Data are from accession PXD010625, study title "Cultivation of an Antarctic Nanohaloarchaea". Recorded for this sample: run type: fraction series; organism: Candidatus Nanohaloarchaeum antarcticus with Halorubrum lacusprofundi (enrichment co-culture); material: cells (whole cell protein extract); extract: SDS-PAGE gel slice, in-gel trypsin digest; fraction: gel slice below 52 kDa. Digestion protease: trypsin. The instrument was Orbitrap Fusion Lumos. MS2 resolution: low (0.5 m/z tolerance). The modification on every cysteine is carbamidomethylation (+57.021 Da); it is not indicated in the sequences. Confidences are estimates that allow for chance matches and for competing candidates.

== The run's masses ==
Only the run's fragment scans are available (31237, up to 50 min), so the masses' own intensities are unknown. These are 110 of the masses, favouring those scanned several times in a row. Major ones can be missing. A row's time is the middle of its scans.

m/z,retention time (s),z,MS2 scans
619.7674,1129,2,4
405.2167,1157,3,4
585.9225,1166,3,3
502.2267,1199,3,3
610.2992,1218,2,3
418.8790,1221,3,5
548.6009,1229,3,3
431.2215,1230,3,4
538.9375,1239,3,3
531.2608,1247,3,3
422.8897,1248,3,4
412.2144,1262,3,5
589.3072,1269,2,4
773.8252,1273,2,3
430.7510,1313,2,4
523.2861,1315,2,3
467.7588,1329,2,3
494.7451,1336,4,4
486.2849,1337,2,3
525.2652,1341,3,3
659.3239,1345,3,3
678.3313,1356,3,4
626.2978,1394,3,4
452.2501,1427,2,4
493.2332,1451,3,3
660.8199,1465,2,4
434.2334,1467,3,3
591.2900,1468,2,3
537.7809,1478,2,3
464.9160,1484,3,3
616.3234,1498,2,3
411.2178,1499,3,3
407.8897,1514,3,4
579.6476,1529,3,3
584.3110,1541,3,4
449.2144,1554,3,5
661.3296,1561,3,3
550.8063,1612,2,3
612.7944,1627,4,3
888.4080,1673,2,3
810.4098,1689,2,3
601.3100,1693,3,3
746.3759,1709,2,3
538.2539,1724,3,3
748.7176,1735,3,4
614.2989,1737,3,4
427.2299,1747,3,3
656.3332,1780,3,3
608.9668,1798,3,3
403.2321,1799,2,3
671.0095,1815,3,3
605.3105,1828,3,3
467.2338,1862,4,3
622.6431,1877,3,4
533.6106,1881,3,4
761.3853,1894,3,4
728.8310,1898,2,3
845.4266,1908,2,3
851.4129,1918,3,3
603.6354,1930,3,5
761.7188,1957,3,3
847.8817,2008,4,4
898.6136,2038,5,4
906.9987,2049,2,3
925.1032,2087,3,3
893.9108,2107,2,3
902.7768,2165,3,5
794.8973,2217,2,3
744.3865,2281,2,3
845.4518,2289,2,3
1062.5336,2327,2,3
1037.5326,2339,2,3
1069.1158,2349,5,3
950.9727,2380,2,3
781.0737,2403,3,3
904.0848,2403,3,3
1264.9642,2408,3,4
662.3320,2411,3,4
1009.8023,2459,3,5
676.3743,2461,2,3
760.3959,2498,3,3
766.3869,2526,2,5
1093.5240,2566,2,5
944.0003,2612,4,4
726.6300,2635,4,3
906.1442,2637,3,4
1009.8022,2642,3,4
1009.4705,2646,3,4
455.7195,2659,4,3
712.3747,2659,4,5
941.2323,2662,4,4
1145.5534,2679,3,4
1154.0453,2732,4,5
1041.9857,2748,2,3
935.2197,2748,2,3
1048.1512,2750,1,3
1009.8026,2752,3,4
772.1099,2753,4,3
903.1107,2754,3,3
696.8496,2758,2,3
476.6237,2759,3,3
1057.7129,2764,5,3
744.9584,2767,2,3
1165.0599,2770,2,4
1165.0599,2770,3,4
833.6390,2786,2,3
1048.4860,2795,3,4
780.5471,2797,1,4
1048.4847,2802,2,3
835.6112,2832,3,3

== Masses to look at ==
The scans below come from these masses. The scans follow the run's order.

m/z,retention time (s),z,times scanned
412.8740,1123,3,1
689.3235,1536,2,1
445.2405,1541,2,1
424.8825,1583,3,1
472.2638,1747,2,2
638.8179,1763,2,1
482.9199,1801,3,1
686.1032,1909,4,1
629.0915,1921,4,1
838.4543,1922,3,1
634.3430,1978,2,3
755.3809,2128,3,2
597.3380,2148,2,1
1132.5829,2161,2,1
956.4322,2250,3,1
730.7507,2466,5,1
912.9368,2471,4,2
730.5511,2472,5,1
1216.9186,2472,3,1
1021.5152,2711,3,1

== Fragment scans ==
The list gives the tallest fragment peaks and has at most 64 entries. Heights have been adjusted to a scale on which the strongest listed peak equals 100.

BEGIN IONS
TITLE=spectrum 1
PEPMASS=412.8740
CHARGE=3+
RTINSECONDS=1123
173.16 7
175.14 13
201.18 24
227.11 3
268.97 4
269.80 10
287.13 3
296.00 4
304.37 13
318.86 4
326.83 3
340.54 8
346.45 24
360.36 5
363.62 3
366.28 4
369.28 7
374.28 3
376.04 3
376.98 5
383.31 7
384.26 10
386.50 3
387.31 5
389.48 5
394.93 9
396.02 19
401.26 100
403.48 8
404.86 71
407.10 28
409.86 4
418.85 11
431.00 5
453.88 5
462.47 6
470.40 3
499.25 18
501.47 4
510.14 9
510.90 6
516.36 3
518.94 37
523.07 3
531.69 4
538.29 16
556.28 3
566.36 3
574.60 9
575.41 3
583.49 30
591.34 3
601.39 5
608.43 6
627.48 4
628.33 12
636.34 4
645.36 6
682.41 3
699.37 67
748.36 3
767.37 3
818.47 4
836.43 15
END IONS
What it could be:
1) (+42.01)-MARHGPPWSR (30%)
Assigned peaks: 175.14: y1, 201.18: b3 2+, 227.11: b2-H2O, 269.80: b4 2+, 384.26: b3-NH3, 401.26: b3, 407.10: prec-H2O 3+, 418.85: y7 2+, 538.29: b4, 699.37: y6, 836.43: y7

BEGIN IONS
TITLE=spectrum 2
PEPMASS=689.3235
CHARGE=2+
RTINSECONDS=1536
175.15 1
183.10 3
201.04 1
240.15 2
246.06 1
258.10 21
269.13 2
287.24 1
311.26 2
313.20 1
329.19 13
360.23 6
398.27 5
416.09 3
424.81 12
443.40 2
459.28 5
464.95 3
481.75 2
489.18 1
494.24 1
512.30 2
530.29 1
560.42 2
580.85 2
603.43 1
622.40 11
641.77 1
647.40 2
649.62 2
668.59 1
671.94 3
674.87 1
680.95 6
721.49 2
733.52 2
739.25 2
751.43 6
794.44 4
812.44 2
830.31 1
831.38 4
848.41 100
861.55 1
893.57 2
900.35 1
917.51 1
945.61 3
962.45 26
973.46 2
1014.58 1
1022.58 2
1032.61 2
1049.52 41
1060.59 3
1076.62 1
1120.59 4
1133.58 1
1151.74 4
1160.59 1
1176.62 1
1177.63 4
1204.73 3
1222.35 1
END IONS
What it could be:
1) (+42.01)-SAGASNPEYVNAR (99%)
Assigned peaks: 183.10: b2-H2O, 258.10: b3, 329.19: b4, 360.23: y3, 398.27: b5-H2O, 424.81: y7 2+, 459.28: y4, 622.40: y5, 751.43: y6, 831.38: y7-NH3, 848.41: y7, 945.61: y8-NH3, 962.45: y8, 1049.52: y9, 1120.59: y10, 1177.63: y11

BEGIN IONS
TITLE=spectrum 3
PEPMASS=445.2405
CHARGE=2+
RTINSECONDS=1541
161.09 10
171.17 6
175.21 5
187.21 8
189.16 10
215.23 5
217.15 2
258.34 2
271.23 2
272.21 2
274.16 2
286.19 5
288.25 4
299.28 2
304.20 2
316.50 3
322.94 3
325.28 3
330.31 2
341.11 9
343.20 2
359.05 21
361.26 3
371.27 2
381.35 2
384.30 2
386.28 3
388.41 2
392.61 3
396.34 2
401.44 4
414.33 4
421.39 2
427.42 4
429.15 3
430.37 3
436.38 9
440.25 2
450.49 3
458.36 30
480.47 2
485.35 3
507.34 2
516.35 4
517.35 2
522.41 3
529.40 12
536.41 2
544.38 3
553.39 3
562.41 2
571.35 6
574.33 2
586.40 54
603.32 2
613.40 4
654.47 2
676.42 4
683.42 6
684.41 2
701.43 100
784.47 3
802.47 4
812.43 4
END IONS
What it could be:
1) STDGAGILR (99%)
Assigned peaks: 161.09: a2, 171.17: b2-H2O, 175.21: y1, 189.16: b2, 271.23: y2-NH3, 286.19: b3-H2O, 288.25: y2, 304.20: b3, 343.20: b4-H2O, 361.26: b4, 384.30: y3-NH3, 401.44: y3, 436.38: prec-H2O 2+, 458.36: y4, 529.40: y5, 574.33: a7, 586.40: y6, 683.42: y7-H2O, 701.43: y7, 784.47: y8-H2O, 802.47: y8

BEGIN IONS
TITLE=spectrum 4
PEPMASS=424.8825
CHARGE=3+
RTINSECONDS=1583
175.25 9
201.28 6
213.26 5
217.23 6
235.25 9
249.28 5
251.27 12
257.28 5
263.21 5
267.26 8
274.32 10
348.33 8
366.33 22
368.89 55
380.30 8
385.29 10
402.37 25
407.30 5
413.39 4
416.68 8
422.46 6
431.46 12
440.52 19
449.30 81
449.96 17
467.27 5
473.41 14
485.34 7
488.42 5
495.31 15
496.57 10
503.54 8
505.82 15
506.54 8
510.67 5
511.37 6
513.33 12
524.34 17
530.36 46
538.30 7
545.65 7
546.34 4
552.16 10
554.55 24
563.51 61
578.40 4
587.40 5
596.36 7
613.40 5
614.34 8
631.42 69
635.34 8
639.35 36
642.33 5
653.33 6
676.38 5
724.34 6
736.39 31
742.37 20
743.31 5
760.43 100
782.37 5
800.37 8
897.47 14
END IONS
What it could be:
1) FDLHETGAQVR (99%)
Assigned peaks: 175.25: y1, 235.25: a2, 263.21: b2, 274.32: y2, 348.33: a3, 385.29: y3-NH3, 402.37: y3, 440.52: y8-H2O 2+, 449.30: y8 2+, 473.41: y4, 485.34: a4, 495.31: b4-H2O, 505.82: y9 2+, 513.33: b4, 530.36: y5, 554.55: y10-H2O 2+, 563.51: y10 2+, 613.40: y6-H2O, 631.42: y6, 642.33: b5, 760.43: y7, 782.37: b7-H2O, 800.37: b7, 897.47: y8

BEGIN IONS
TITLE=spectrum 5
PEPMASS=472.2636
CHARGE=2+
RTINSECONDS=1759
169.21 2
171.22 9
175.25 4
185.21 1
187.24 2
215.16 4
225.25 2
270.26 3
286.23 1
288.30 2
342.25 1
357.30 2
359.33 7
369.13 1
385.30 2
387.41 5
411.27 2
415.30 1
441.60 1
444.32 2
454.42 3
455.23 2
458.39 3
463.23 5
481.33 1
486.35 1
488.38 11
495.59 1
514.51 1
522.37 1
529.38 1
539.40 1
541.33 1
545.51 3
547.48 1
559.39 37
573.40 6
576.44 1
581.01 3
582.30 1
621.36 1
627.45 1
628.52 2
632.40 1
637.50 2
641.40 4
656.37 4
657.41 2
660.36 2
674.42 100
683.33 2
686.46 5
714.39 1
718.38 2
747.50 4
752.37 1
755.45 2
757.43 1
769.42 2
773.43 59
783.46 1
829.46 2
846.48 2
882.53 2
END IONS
What it could be:
1) GLVDAEALR (99%)
Assigned peaks: 171.22: b2, 175.25: y1, 288.30: y2, 357.30: a4, 359.33: y3, 385.30: b4, 387.41: y7 2+, 488.38: y4, 559.39: y5, 674.42: y6, 755.45: y7-H2O, 769.42: b8, 773.43: y7

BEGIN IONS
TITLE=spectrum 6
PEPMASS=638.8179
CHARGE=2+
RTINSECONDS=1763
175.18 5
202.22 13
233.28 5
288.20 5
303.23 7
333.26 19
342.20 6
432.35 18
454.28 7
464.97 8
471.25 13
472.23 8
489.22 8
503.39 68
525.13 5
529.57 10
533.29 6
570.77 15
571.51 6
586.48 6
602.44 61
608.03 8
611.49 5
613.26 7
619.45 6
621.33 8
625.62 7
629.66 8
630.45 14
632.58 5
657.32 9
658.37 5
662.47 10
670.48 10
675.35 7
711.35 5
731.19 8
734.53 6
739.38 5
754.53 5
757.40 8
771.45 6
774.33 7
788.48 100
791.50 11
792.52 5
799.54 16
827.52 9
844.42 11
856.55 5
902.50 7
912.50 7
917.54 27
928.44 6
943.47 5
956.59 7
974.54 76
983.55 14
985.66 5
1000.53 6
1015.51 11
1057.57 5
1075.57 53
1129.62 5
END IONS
What it could be:
1) SNTGEWVAVTGR (99%)
Assigned peaks: 175.18: y1, 202.22: b2, 303.23: b3, 333.26: y3, 342.20: b4-H2O, 432.35: y4, 471.25: b5-H2O, 489.22: b5, 503.39: y5, 529.57: y10-H2O 2+, 602.44: y6, 629.66: prec-H2O 2+, 657.32: b6-H2O, 675.35: b6, 757.40: b7-NH3, 771.45: y7-NH3, 774.33: b7, 788.48: y7, 827.52: b8-H2O, 917.54: y8, 956.59: y9-H2O, 974.54: y9, 1057.57: y10-H2O, 1075.57: y10

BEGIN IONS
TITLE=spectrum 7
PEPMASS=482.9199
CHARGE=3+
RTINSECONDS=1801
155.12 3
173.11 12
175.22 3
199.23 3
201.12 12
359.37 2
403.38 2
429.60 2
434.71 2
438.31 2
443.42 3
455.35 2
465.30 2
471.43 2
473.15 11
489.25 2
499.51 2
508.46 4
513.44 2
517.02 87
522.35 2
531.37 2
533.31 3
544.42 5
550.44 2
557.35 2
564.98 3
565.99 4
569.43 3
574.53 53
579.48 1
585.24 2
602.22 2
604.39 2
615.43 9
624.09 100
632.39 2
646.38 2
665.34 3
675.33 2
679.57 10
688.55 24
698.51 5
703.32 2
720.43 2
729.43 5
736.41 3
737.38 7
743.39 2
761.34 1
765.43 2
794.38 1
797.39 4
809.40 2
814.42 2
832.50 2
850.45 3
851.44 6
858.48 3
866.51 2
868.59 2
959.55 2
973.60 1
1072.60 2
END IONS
What it could be:
1) AEVDFRNAANALR (99%)
Assigned peaks: 173.11: a2, 175.22: y1, 201.12: b2, 473.15: y4, 517.02: y9 2+, 544.42: y5, 574.53: y10 2+, 615.43: y6, 624.09: y11 2+, 679.57: y12-H2O 2+, 688.55: y12 2+, 729.43: y7, 814.42: b7-H2O, 832.50: b7

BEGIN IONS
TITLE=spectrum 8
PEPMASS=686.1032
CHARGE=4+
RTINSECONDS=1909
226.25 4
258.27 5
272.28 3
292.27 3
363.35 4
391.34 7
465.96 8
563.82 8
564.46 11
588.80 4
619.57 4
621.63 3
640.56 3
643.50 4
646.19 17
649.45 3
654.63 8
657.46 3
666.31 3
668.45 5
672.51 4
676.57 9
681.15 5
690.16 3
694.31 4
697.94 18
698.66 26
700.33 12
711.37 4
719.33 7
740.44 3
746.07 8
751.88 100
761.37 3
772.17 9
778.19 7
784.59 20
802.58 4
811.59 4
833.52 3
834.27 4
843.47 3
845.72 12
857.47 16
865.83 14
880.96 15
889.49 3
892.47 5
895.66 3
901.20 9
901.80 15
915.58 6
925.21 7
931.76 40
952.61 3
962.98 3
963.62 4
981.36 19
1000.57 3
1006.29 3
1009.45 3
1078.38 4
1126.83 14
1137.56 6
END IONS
What it could be:
1) ATAFVPGHVTAFFSAHSAERPVAAGSR (99%)
Assigned peaks: 226.25: b3-H2O, 391.34: b4, 646.19: y13-H2O 2+, 657.46: y7, 698.66: y14 2+, 700.33: y20 3+, 751.88: y22 3+, 772.17: y15 2+, 784.59: y23 3+, 845.72: y16 2+, 857.47: y25 3+, 880.96: y17 2+, 931.76: y18 2+, 963.62: b10-H2O, 981.36: y19 2+, 1078.38: y21 2+, 1126.83: y22 2+

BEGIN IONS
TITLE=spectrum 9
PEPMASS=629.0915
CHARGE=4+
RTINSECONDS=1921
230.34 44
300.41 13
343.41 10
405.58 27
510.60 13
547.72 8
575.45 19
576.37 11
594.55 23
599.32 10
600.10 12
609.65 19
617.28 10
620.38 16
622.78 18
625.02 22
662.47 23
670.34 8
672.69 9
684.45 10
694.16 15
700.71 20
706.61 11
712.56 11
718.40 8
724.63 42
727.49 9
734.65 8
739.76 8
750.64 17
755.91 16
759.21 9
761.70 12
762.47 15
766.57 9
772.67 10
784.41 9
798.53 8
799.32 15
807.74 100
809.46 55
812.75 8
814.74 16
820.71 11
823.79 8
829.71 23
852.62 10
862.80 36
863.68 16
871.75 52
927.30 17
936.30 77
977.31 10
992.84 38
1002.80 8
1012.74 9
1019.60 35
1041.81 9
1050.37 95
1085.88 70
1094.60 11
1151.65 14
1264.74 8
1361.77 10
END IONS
What it could be:
1) TQIADLEQPIRVEPLPHAEVEK selected as M+1 (99%)
Assigned peaks: 230.34: b2, 343.41: b3, 405.58: y7 2+, 510.60: y9 2+, 575.45: y5, 700.71: y18 3+, 712.56: y6, 759.21: y13 2+, 807.74: y14 2+, 809.46: y7, 852.62: b15 2+, 862.80: y15-H2O 2+, 871.75: y15 2+, 936.30: y16 2+, 992.84: y17 2+, 1002.80: y9-NH3, 1019.60: y9, 1050.37: y18 2+, 1085.88: y19 2+

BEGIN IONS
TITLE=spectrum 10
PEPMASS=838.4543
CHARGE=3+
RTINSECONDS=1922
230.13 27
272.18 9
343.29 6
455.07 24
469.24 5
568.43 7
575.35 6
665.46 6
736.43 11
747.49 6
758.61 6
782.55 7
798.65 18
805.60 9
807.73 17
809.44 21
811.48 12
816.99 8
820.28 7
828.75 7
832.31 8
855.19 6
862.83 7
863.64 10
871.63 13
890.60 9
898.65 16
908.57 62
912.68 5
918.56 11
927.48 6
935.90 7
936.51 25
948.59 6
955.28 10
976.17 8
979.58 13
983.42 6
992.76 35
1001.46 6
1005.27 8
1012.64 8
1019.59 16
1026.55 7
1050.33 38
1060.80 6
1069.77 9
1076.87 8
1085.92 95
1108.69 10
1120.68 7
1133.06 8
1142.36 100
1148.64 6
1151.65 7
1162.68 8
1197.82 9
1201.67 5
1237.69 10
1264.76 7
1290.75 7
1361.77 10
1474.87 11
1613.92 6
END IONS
What it could be:
1) TQIADLEQPIRVEPLPHAEVEK selected as M+1 (99%)
Assigned peaks: 230.13: b2, 343.29: b3, 575.35: y5, 747.49: b13 2+, 798.65: y14-H2O 2+ or y21-H2O 3+, 807.73: y14 2+, 809.44: y7, 832.31: prec-H2O 3+, 871.63: y15 2+, 935.90: y16 2+, 979.58: b9-NH3, 992.76: y17 2+, 1001.46: y9-H2O, 1005.27: b18 2+, 1019.59: y9, 1050.33: y18 2+, 1060.80: b19-H2O 2+, 1069.77: b19 2+, 1076.87: y19-H2O 2+, 1085.92: y19 2+, 1142.36: y20 2+, 1148.64: y10, 1613.92: y14

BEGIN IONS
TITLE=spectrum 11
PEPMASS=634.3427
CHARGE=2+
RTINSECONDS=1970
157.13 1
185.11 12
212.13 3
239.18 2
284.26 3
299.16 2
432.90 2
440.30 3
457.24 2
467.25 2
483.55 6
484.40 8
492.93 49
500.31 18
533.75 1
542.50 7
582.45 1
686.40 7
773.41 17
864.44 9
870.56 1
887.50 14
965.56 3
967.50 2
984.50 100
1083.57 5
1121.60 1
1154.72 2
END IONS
What it could be:
1) LAVPNSWPVER (99%)
Assigned peaks: 185.11: b2, 284.26: b3, 492.93: y8 2+, 500.31: y4, 542.50: y9 2+, 686.40: y5, 773.41: y6, 887.50: y7, 967.50: y8-NH3, 984.50: y8, 1083.57: y9, 1154.72: y10

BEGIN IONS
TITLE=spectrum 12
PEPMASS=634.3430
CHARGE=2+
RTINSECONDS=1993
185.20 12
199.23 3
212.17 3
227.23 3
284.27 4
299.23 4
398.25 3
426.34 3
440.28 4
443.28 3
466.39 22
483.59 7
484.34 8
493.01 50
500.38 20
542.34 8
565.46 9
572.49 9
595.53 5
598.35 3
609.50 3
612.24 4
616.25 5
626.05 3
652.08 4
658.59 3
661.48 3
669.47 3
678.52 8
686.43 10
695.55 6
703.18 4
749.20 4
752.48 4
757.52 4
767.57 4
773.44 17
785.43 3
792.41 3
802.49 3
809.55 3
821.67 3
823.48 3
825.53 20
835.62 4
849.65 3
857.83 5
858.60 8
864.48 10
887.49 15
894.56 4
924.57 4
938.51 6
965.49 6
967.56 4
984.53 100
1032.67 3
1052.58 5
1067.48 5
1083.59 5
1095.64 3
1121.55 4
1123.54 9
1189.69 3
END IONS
Same precursor as scan 11 and at about the same time. The peaks in common include that scan's y4, y5, y6, y7, y8, y8 2+, y9 and y9 2+.
What it could be:
1) LAVPNSWPVER (99%)
Assigned peaks: 185.20: b2, 284.27: b3, 493.01: y8 2+, 500.38: y4, 542.34: y9 2+, 565.46: b6-NH3, 669.47: y5-NH3, 686.43: y5, 773.44: y6, 887.49: y7, 967.56: y8-NH3, 984.53: y8, 1083.59: y9

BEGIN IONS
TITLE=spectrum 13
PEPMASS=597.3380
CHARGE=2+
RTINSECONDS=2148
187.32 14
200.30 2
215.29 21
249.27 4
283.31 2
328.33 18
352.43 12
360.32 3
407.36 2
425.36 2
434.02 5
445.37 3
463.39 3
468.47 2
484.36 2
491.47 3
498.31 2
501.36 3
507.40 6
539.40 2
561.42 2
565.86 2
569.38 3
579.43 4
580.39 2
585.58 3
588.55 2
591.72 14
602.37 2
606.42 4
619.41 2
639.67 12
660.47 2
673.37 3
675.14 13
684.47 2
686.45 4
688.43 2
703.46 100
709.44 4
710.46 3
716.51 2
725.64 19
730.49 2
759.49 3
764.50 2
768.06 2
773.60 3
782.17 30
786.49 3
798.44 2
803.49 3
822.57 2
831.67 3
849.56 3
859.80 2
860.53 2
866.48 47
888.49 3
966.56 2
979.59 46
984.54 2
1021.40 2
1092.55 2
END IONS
What it could be:
1) TLLYPVFGQR (99%)
Assigned peaks: 187.32: a2, 215.29: b2, 328.33: b3, 352.43: y6 2+, 360.32: y3, 463.39: a4, 491.47: b4, 507.40: y4, 606.42: y5, 686.45: y6-NH3, 703.46: y6, 849.56: y7-NH3, 866.48: y7, 979.59: y8

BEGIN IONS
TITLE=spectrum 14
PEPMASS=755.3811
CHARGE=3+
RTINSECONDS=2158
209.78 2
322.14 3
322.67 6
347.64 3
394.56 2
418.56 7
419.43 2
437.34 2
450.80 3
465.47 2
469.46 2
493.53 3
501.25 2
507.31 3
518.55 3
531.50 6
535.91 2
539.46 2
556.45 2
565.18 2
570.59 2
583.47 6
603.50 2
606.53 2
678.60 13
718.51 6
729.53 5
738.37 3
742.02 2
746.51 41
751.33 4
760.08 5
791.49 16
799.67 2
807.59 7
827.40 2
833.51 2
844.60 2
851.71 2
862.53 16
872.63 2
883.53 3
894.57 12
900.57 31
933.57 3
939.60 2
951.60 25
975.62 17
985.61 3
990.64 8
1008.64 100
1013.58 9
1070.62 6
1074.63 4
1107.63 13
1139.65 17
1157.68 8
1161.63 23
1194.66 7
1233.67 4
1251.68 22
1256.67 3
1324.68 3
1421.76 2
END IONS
What it could be:
1) AHLFNYPGIGSVGGSEFLATAR (90%)
Assigned peaks: 209.78: y4 2+, 469.46: b4, 531.50: y5, 535.91: b10 2+, 583.47: b5, 678.60: y6, 718.51: a6, 746.51: b6, 760.08: y16 2+, 807.59: y7, 883.53: b8-NH3, 894.57: y8, 900.57: b8, 933.57: y9-H2O, 951.60: y9, 985.61: a9, 990.64: y10-H2O, 1008.64: y10, 1013.58: b9, 1070.62: b10, 1107.63: y11, 1139.65: b11-H2O, 1157.68: b11, 1194.66: y12, 1251.68: y13, 1256.67: b12

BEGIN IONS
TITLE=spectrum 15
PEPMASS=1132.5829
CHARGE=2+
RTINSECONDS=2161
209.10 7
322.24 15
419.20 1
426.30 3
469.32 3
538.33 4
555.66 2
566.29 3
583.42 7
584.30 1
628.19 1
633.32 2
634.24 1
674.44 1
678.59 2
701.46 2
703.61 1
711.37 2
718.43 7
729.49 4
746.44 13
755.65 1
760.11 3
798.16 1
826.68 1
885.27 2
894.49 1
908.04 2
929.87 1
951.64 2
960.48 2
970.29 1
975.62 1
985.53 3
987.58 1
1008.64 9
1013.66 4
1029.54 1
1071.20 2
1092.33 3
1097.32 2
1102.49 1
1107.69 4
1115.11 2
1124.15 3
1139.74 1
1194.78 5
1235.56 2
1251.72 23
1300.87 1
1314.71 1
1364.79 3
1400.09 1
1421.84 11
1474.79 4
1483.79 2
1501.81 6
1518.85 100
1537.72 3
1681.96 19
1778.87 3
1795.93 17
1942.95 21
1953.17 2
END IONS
The same neutral mass as scan 14, at another charge and at about the same time. The peaks in common include scan 14's b6, b9, y9, y10, y11, y12, y13 and y16 2+.
What it could be:
1) AHLFNYPGIGSVGGSEFLATAR (90%)
Assigned peaks: 209.10: b2, 322.24: b3, 469.32: b4, 566.29: b5-NH3, 583.42: b5, 584.30: b5 M+1, 718.43: a6, 729.49: b6-NH3, 746.44: b6, 760.11: y16 2+, 951.64: y9, 985.53: a9, 1008.64: y10, 1013.66: b9, 1097.32: y21 2+, 1107.69: y11, 1194.78: y12, 1251.72: y13, 1364.79: y14, 1421.84: y15, 1501.81: y16-NH3, 1518.85: y16, 1681.96: y17, 1778.87: y18-NH3, 1795.93: y18, 1942.95: y19

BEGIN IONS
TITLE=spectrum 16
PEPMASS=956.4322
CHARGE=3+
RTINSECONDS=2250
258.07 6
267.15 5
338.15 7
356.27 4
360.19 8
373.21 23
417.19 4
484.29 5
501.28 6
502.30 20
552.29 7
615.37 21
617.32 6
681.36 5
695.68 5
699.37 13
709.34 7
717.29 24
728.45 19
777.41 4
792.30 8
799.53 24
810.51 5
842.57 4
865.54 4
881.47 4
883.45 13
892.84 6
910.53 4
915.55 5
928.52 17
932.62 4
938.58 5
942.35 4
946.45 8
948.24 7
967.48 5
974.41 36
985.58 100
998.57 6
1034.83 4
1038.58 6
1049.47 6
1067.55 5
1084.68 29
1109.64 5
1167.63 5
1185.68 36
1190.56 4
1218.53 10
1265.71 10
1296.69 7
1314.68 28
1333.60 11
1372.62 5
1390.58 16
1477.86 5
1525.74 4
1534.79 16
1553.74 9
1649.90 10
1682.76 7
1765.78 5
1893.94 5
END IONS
What it could be:
1) EHAYTDPCPFDGYETVGEALLEPTR (98%)
Assigned peaks: 267.15: b2, 338.15: b3, 356.27: y3-NH3, 373.21: y3, 501.28: b4, 502.30: y4, 615.37: y5, 695.68: b12 2+, 699.37: b6-H2O, 717.29: b6, 728.45: y6, 777.41: b13 2+, 799.53: y7, 883.45: b15-H2O 2+, 892.84: b15 2+, 910.53: y8-H2O, 928.52: y8, 938.58: y17-H2O 2+, 946.45: a8, 967.48: y9-H2O, 974.41: b8, 985.58: y9, 1034.83: b18 2+, 1084.68: y10, 1167.63: y11-H2O, 1185.68: y11, 1190.56: a10, 1218.53: b10, 1265.71: y22 2+, 1314.68: y12, 1333.60: b11, 1372.62: b12-H2O, 1390.58: b12, 1477.86: y13, 1534.79: y14, 1553.74: b13, 1649.90: y15, 1682.76: b14, 1765.78: b15-H2O, 1893.94: y17

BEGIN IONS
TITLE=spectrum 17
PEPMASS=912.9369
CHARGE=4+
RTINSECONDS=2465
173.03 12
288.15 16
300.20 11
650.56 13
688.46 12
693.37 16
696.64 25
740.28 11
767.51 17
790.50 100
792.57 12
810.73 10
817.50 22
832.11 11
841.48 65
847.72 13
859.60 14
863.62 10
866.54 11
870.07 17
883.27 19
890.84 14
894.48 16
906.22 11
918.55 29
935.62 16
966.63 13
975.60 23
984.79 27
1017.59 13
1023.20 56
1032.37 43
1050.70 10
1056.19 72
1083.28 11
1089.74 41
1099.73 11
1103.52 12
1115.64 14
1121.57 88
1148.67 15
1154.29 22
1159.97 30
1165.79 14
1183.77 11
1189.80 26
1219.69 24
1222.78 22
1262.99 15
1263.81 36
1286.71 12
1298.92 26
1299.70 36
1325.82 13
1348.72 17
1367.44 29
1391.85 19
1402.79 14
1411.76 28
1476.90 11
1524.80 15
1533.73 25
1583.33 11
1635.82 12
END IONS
What it could be:
1) TADPVVDFAHAFAEDLGKETWEADDKPGFVTNR (99%)
Assigned peaks: 173.03: b2, 288.15: b3, 688.46: y18 3+, 693.37: y6, 790.50: y7, 817.50: a8, 841.48: b16-H2O 2+, 866.54: y23 3+, 870.07: b17-H2O 2+, 883.27: y15 2+, 918.55: y8, 935.62: y25 3+, 966.63: y17-H2O 2+, 975.60: y17 2+, 984.79: y26 3+, 1023.20: y27 3+ or y18-H2O 2+, 1032.37: y18 2+, 1056.19: y28 3+, 1089.74: y19 2+, 1121.57: y30 3+, 1148.67: y10, 1154.29: y20 2+, 1159.97: y31 3+, 1189.80: y21 2+, 1219.69: y11, 1262.99: y22 2+, 1298.92: y23 2+, 1299.70: b24-H2O 2+, 1348.72: y12, 1367.44: y24 2+, 1402.79: y25 2+, 1524.80: y27-H2O 2+, 1533.73: y27 2+, 1583.33: y28 2+, 1635.82: y14

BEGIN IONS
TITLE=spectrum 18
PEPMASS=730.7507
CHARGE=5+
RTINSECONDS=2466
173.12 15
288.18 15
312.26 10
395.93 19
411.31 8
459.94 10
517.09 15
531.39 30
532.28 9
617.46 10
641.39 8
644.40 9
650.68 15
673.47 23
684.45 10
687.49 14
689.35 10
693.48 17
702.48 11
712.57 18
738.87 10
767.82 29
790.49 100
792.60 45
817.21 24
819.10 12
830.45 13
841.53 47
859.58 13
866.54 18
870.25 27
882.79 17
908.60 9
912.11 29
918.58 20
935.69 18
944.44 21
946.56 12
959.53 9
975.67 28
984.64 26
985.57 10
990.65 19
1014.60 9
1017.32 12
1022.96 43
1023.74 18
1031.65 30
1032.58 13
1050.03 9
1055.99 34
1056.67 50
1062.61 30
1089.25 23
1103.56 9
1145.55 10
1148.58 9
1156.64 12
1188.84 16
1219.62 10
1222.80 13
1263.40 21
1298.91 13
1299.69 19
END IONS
What it could be:
1) TADPVVDFAHAFAEDLGKETWEADDKPGFVTNR selected as M+1 (99%)
Assigned peaks: 173.12: b2, 288.18: b3, 395.93: y7 2+, 459.94: y8 2+, 693.48: y6, 767.82: y13 2+ or b21 3+, 790.49: y7, 841.53: b16-H2O 2+, 912.11: y24 3+, 918.58: y8, 935.69: y25 3+, 975.67: y17 2+, 984.64: y26 3+, 1022.96: y27 3+ or y18-H2O 2+, 1031.65: y18 2+, 1055.99: y28 3+, 1148.58: y10, 1219.62: y11, 1263.40: y22 2+, 1298.91: y23 2+, 1299.69: b24-H2O 2+

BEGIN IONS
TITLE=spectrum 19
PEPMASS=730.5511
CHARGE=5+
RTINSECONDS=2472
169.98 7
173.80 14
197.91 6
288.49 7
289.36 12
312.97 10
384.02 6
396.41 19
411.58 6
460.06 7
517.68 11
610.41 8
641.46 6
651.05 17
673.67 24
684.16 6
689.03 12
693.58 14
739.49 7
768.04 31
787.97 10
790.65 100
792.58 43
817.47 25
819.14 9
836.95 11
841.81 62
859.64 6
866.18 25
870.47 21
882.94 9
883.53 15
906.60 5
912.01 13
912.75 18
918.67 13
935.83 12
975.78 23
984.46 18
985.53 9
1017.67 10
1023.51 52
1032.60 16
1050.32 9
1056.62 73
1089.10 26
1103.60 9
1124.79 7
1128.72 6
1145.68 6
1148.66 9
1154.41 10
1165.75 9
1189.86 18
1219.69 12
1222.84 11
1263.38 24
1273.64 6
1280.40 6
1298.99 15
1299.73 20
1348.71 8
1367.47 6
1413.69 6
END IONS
Same neutral mass as scan 17, at another charge and at about the same time. The peaks in common include that scan's y17 2+, y20 2+, y21 2+, y22 2+, y23 2+, y23 3+, y24 2+ and y25 3+.
What it could be:
1) TADPVVDFAHAFAEDLGKETWEADDKPGFVTNR (99%)
Assigned peaks: 289.36: y2, 460.06: y8 2+, 610.41: y11 2+, 651.05: y17 3+, 693.58: y6, 768.04: b21 3+ or y13 2+, 790.65: y7, 817.47: a8, 866.18: y23 3+, 882.94: y15 2+, 912.01: y24 3+, 918.67: y8, 935.83: y25 3+, 975.78: y17 2+, 1089.10: y29 3+, 1148.66: y10, 1154.41: y20 2+, 1189.86: y21 2+, 1219.69: y11, 1263.38: y22 2+, 1298.99: y23 2+, 1299.73: b24-H2O 2+, 1348.71: y12, 1367.47: y24 2+

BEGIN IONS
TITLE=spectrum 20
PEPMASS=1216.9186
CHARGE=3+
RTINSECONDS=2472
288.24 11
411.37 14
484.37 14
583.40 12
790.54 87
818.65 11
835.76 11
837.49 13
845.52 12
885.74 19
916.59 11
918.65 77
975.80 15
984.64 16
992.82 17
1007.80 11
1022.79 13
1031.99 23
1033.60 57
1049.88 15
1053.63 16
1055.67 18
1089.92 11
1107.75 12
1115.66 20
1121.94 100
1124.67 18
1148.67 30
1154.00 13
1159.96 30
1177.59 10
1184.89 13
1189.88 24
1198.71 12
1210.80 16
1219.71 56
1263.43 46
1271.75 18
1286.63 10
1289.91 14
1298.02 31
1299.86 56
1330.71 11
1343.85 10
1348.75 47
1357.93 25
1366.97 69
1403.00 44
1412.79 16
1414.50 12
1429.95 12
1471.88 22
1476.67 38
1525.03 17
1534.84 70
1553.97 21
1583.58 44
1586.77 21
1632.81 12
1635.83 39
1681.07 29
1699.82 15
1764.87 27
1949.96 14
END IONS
The same neutral mass as scan 19, in a different charge state and at about the same time. The peaks in common include that scan's y7, y8, y10, y11, y12, y17 2+, y21 2+ and y22 2+.
What it could be:
1) TADPVVDFAHAFAEDLGKETWEADDKPGFVTNR (99%)
Assigned peaks: 288.24: b3, 484.37: b5, 583.40: b6, 790.54: y7, 818.65: y14 2+, 845.52: b8, 916.59: b9, 918.65: y8, 975.80: y17 2+, 984.64: y26 3+, 1007.80: b19 2+, 1031.99: y18 2+, 1033.60: y9, 1053.63: b10, 1089.92: y19 2+, 1124.67: b11, 1148.67: y10, 1159.96: y31 3+, 1189.88: y21 2+, 1219.71: y11, 1263.43: y22 2+, 1271.75: b12, 1289.91: y23-H2O 2+, 1299.86: b24-H2O 2+, 1330.71: y12-H2O, 1348.75: y12, 1403.00: y25 2+, 1471.88: b14, 1476.67: y26 2+, 1525.03: y27-H2O 2+, 1534.84: y13, 1583.58: y28 2+, 1586.77: b15, 1632.81: y29 2+, 1635.83: y14, 1681.07: b31 2+, 1699.82: b16, 1764.87: y15, 1949.96: y17

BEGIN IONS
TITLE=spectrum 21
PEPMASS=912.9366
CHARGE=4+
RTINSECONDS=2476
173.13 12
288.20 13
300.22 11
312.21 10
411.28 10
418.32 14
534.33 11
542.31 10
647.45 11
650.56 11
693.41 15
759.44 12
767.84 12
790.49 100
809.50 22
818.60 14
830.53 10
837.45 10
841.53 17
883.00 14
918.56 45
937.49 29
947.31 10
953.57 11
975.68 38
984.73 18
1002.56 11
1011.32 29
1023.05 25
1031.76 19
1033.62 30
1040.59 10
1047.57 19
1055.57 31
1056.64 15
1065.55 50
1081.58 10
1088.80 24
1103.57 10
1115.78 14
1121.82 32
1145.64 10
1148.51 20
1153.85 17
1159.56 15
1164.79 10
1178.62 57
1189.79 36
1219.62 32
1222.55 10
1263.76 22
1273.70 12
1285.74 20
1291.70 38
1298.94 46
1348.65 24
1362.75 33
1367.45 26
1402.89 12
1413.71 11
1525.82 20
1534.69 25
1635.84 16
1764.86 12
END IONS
The same precursor as scan 17 and at about the same time. The peaks in common include that scan's y14, y15 2+, y17 2+, y21 2+, y23 2+, y24 2+, y25 2+ and y26 3+.
What it could be:
1) TADPVVDFAHAFAEDLGKETWEADDKPGFVTNR (99%)
Assigned peaks: 173.13: b2, 288.20: b3, 693.41: y6, 767.84: y13 2+ or b21 3+, 790.49: y7, 818.60: y14 2+, 841.53: b16-H2O 2+, 883.00: y15 2+, 918.56: y8, 947.31: y16 2+, 975.68: y17 2+, 984.73: y26 3+, 1023.05: y27 3+ or y18-H2O 2+, 1033.62: y9, 1148.51: y10, 1189.79: y21 2+, 1219.62: y11, 1298.94: y23 2+, 1348.65: y12, 1367.45: y24 2+, 1402.89: y25 2+, 1534.69: y13, 1635.84: y14, 1764.86: y15

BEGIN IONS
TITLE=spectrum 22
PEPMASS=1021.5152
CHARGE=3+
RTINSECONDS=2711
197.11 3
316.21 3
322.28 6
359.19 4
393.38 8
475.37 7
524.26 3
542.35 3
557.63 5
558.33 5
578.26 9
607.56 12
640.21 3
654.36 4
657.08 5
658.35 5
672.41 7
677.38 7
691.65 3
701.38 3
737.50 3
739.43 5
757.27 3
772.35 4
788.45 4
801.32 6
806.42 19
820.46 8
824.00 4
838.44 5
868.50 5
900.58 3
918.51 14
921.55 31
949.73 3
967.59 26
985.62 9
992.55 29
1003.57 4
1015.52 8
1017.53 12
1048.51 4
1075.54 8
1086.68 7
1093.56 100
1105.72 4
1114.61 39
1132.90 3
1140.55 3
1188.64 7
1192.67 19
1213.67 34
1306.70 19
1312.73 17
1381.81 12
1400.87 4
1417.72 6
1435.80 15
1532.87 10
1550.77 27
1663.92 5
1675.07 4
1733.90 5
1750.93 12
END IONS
What it could be:
1) VPVPSGSITEFVVSLDENVTADEVNAAFR (99%)
Assigned peaks: 322.28: y2, 578.26: y5, 607.56: b12 2+, 677.38: y6, 737.50: b8, 788.45: y7-H2O, 806.42: y7, 820.46: b9-H2O, 838.44: b9, 921.55: y8, 967.59: b10, 985.62: b19 2+, 992.55: y9, 1048.51: y19 2+, 1075.54: y10-H2O, 1086.68: a11, 1093.56: y10, 1114.61: b11, 1192.67: y11, 1213.67: b12, 1306.70: y12, 1312.73: b13, 1381.81: b14-H2O, 1417.72: y13-H2O, 1435.80: y13, 1550.77: y14, 1663.92: y15, 1733.90: y16-NH3, 1750.93: y16

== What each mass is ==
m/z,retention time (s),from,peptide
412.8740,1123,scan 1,(+42.01)-MARHGPPWSR (only a guess)
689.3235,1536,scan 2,(+42.01)-SAGASNPEYVNAR
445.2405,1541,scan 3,STDGAGILR
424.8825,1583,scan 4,FDLHETGAQVR
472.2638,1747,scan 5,GLVDAEALR
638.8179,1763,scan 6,SNTGEWVAVTGR
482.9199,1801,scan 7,AEVDFRNAANALR
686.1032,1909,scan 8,ATAFVPGHVTAFFSAHSAERPVAAGSR
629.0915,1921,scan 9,TQIADLEQPIRVEPLPHAEVEK selected as M+1
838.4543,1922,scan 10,TQIADLEQPIRVEPLPHAEVEK selected as M+1
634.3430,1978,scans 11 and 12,LAVPNSWPVER
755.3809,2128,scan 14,AHLFNYPGIGSVGGSEFLATAR
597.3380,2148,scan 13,TLLYPVFGQR
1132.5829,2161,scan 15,AHLFNYPGIGSVGGSEFLATAR
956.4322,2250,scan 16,EHAYTDPCPFDGYETVGEALLEPTR
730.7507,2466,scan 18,TADPVVDFAHAFAEDLGKETWEADDKPGFVTNR selected as M+1
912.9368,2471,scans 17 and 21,TADPVVDFAHAFAEDLGKETWEADDKPGFVTNR
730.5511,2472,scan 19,TADPVVDFAHAFAEDLGKETWEADDKPGFVTNR
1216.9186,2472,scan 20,TADPVVDFAHAFAEDLGKETWEADDKPGFVTNR
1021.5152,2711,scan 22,VPVPSGSITEFVVSLDENVTADEVNAAFR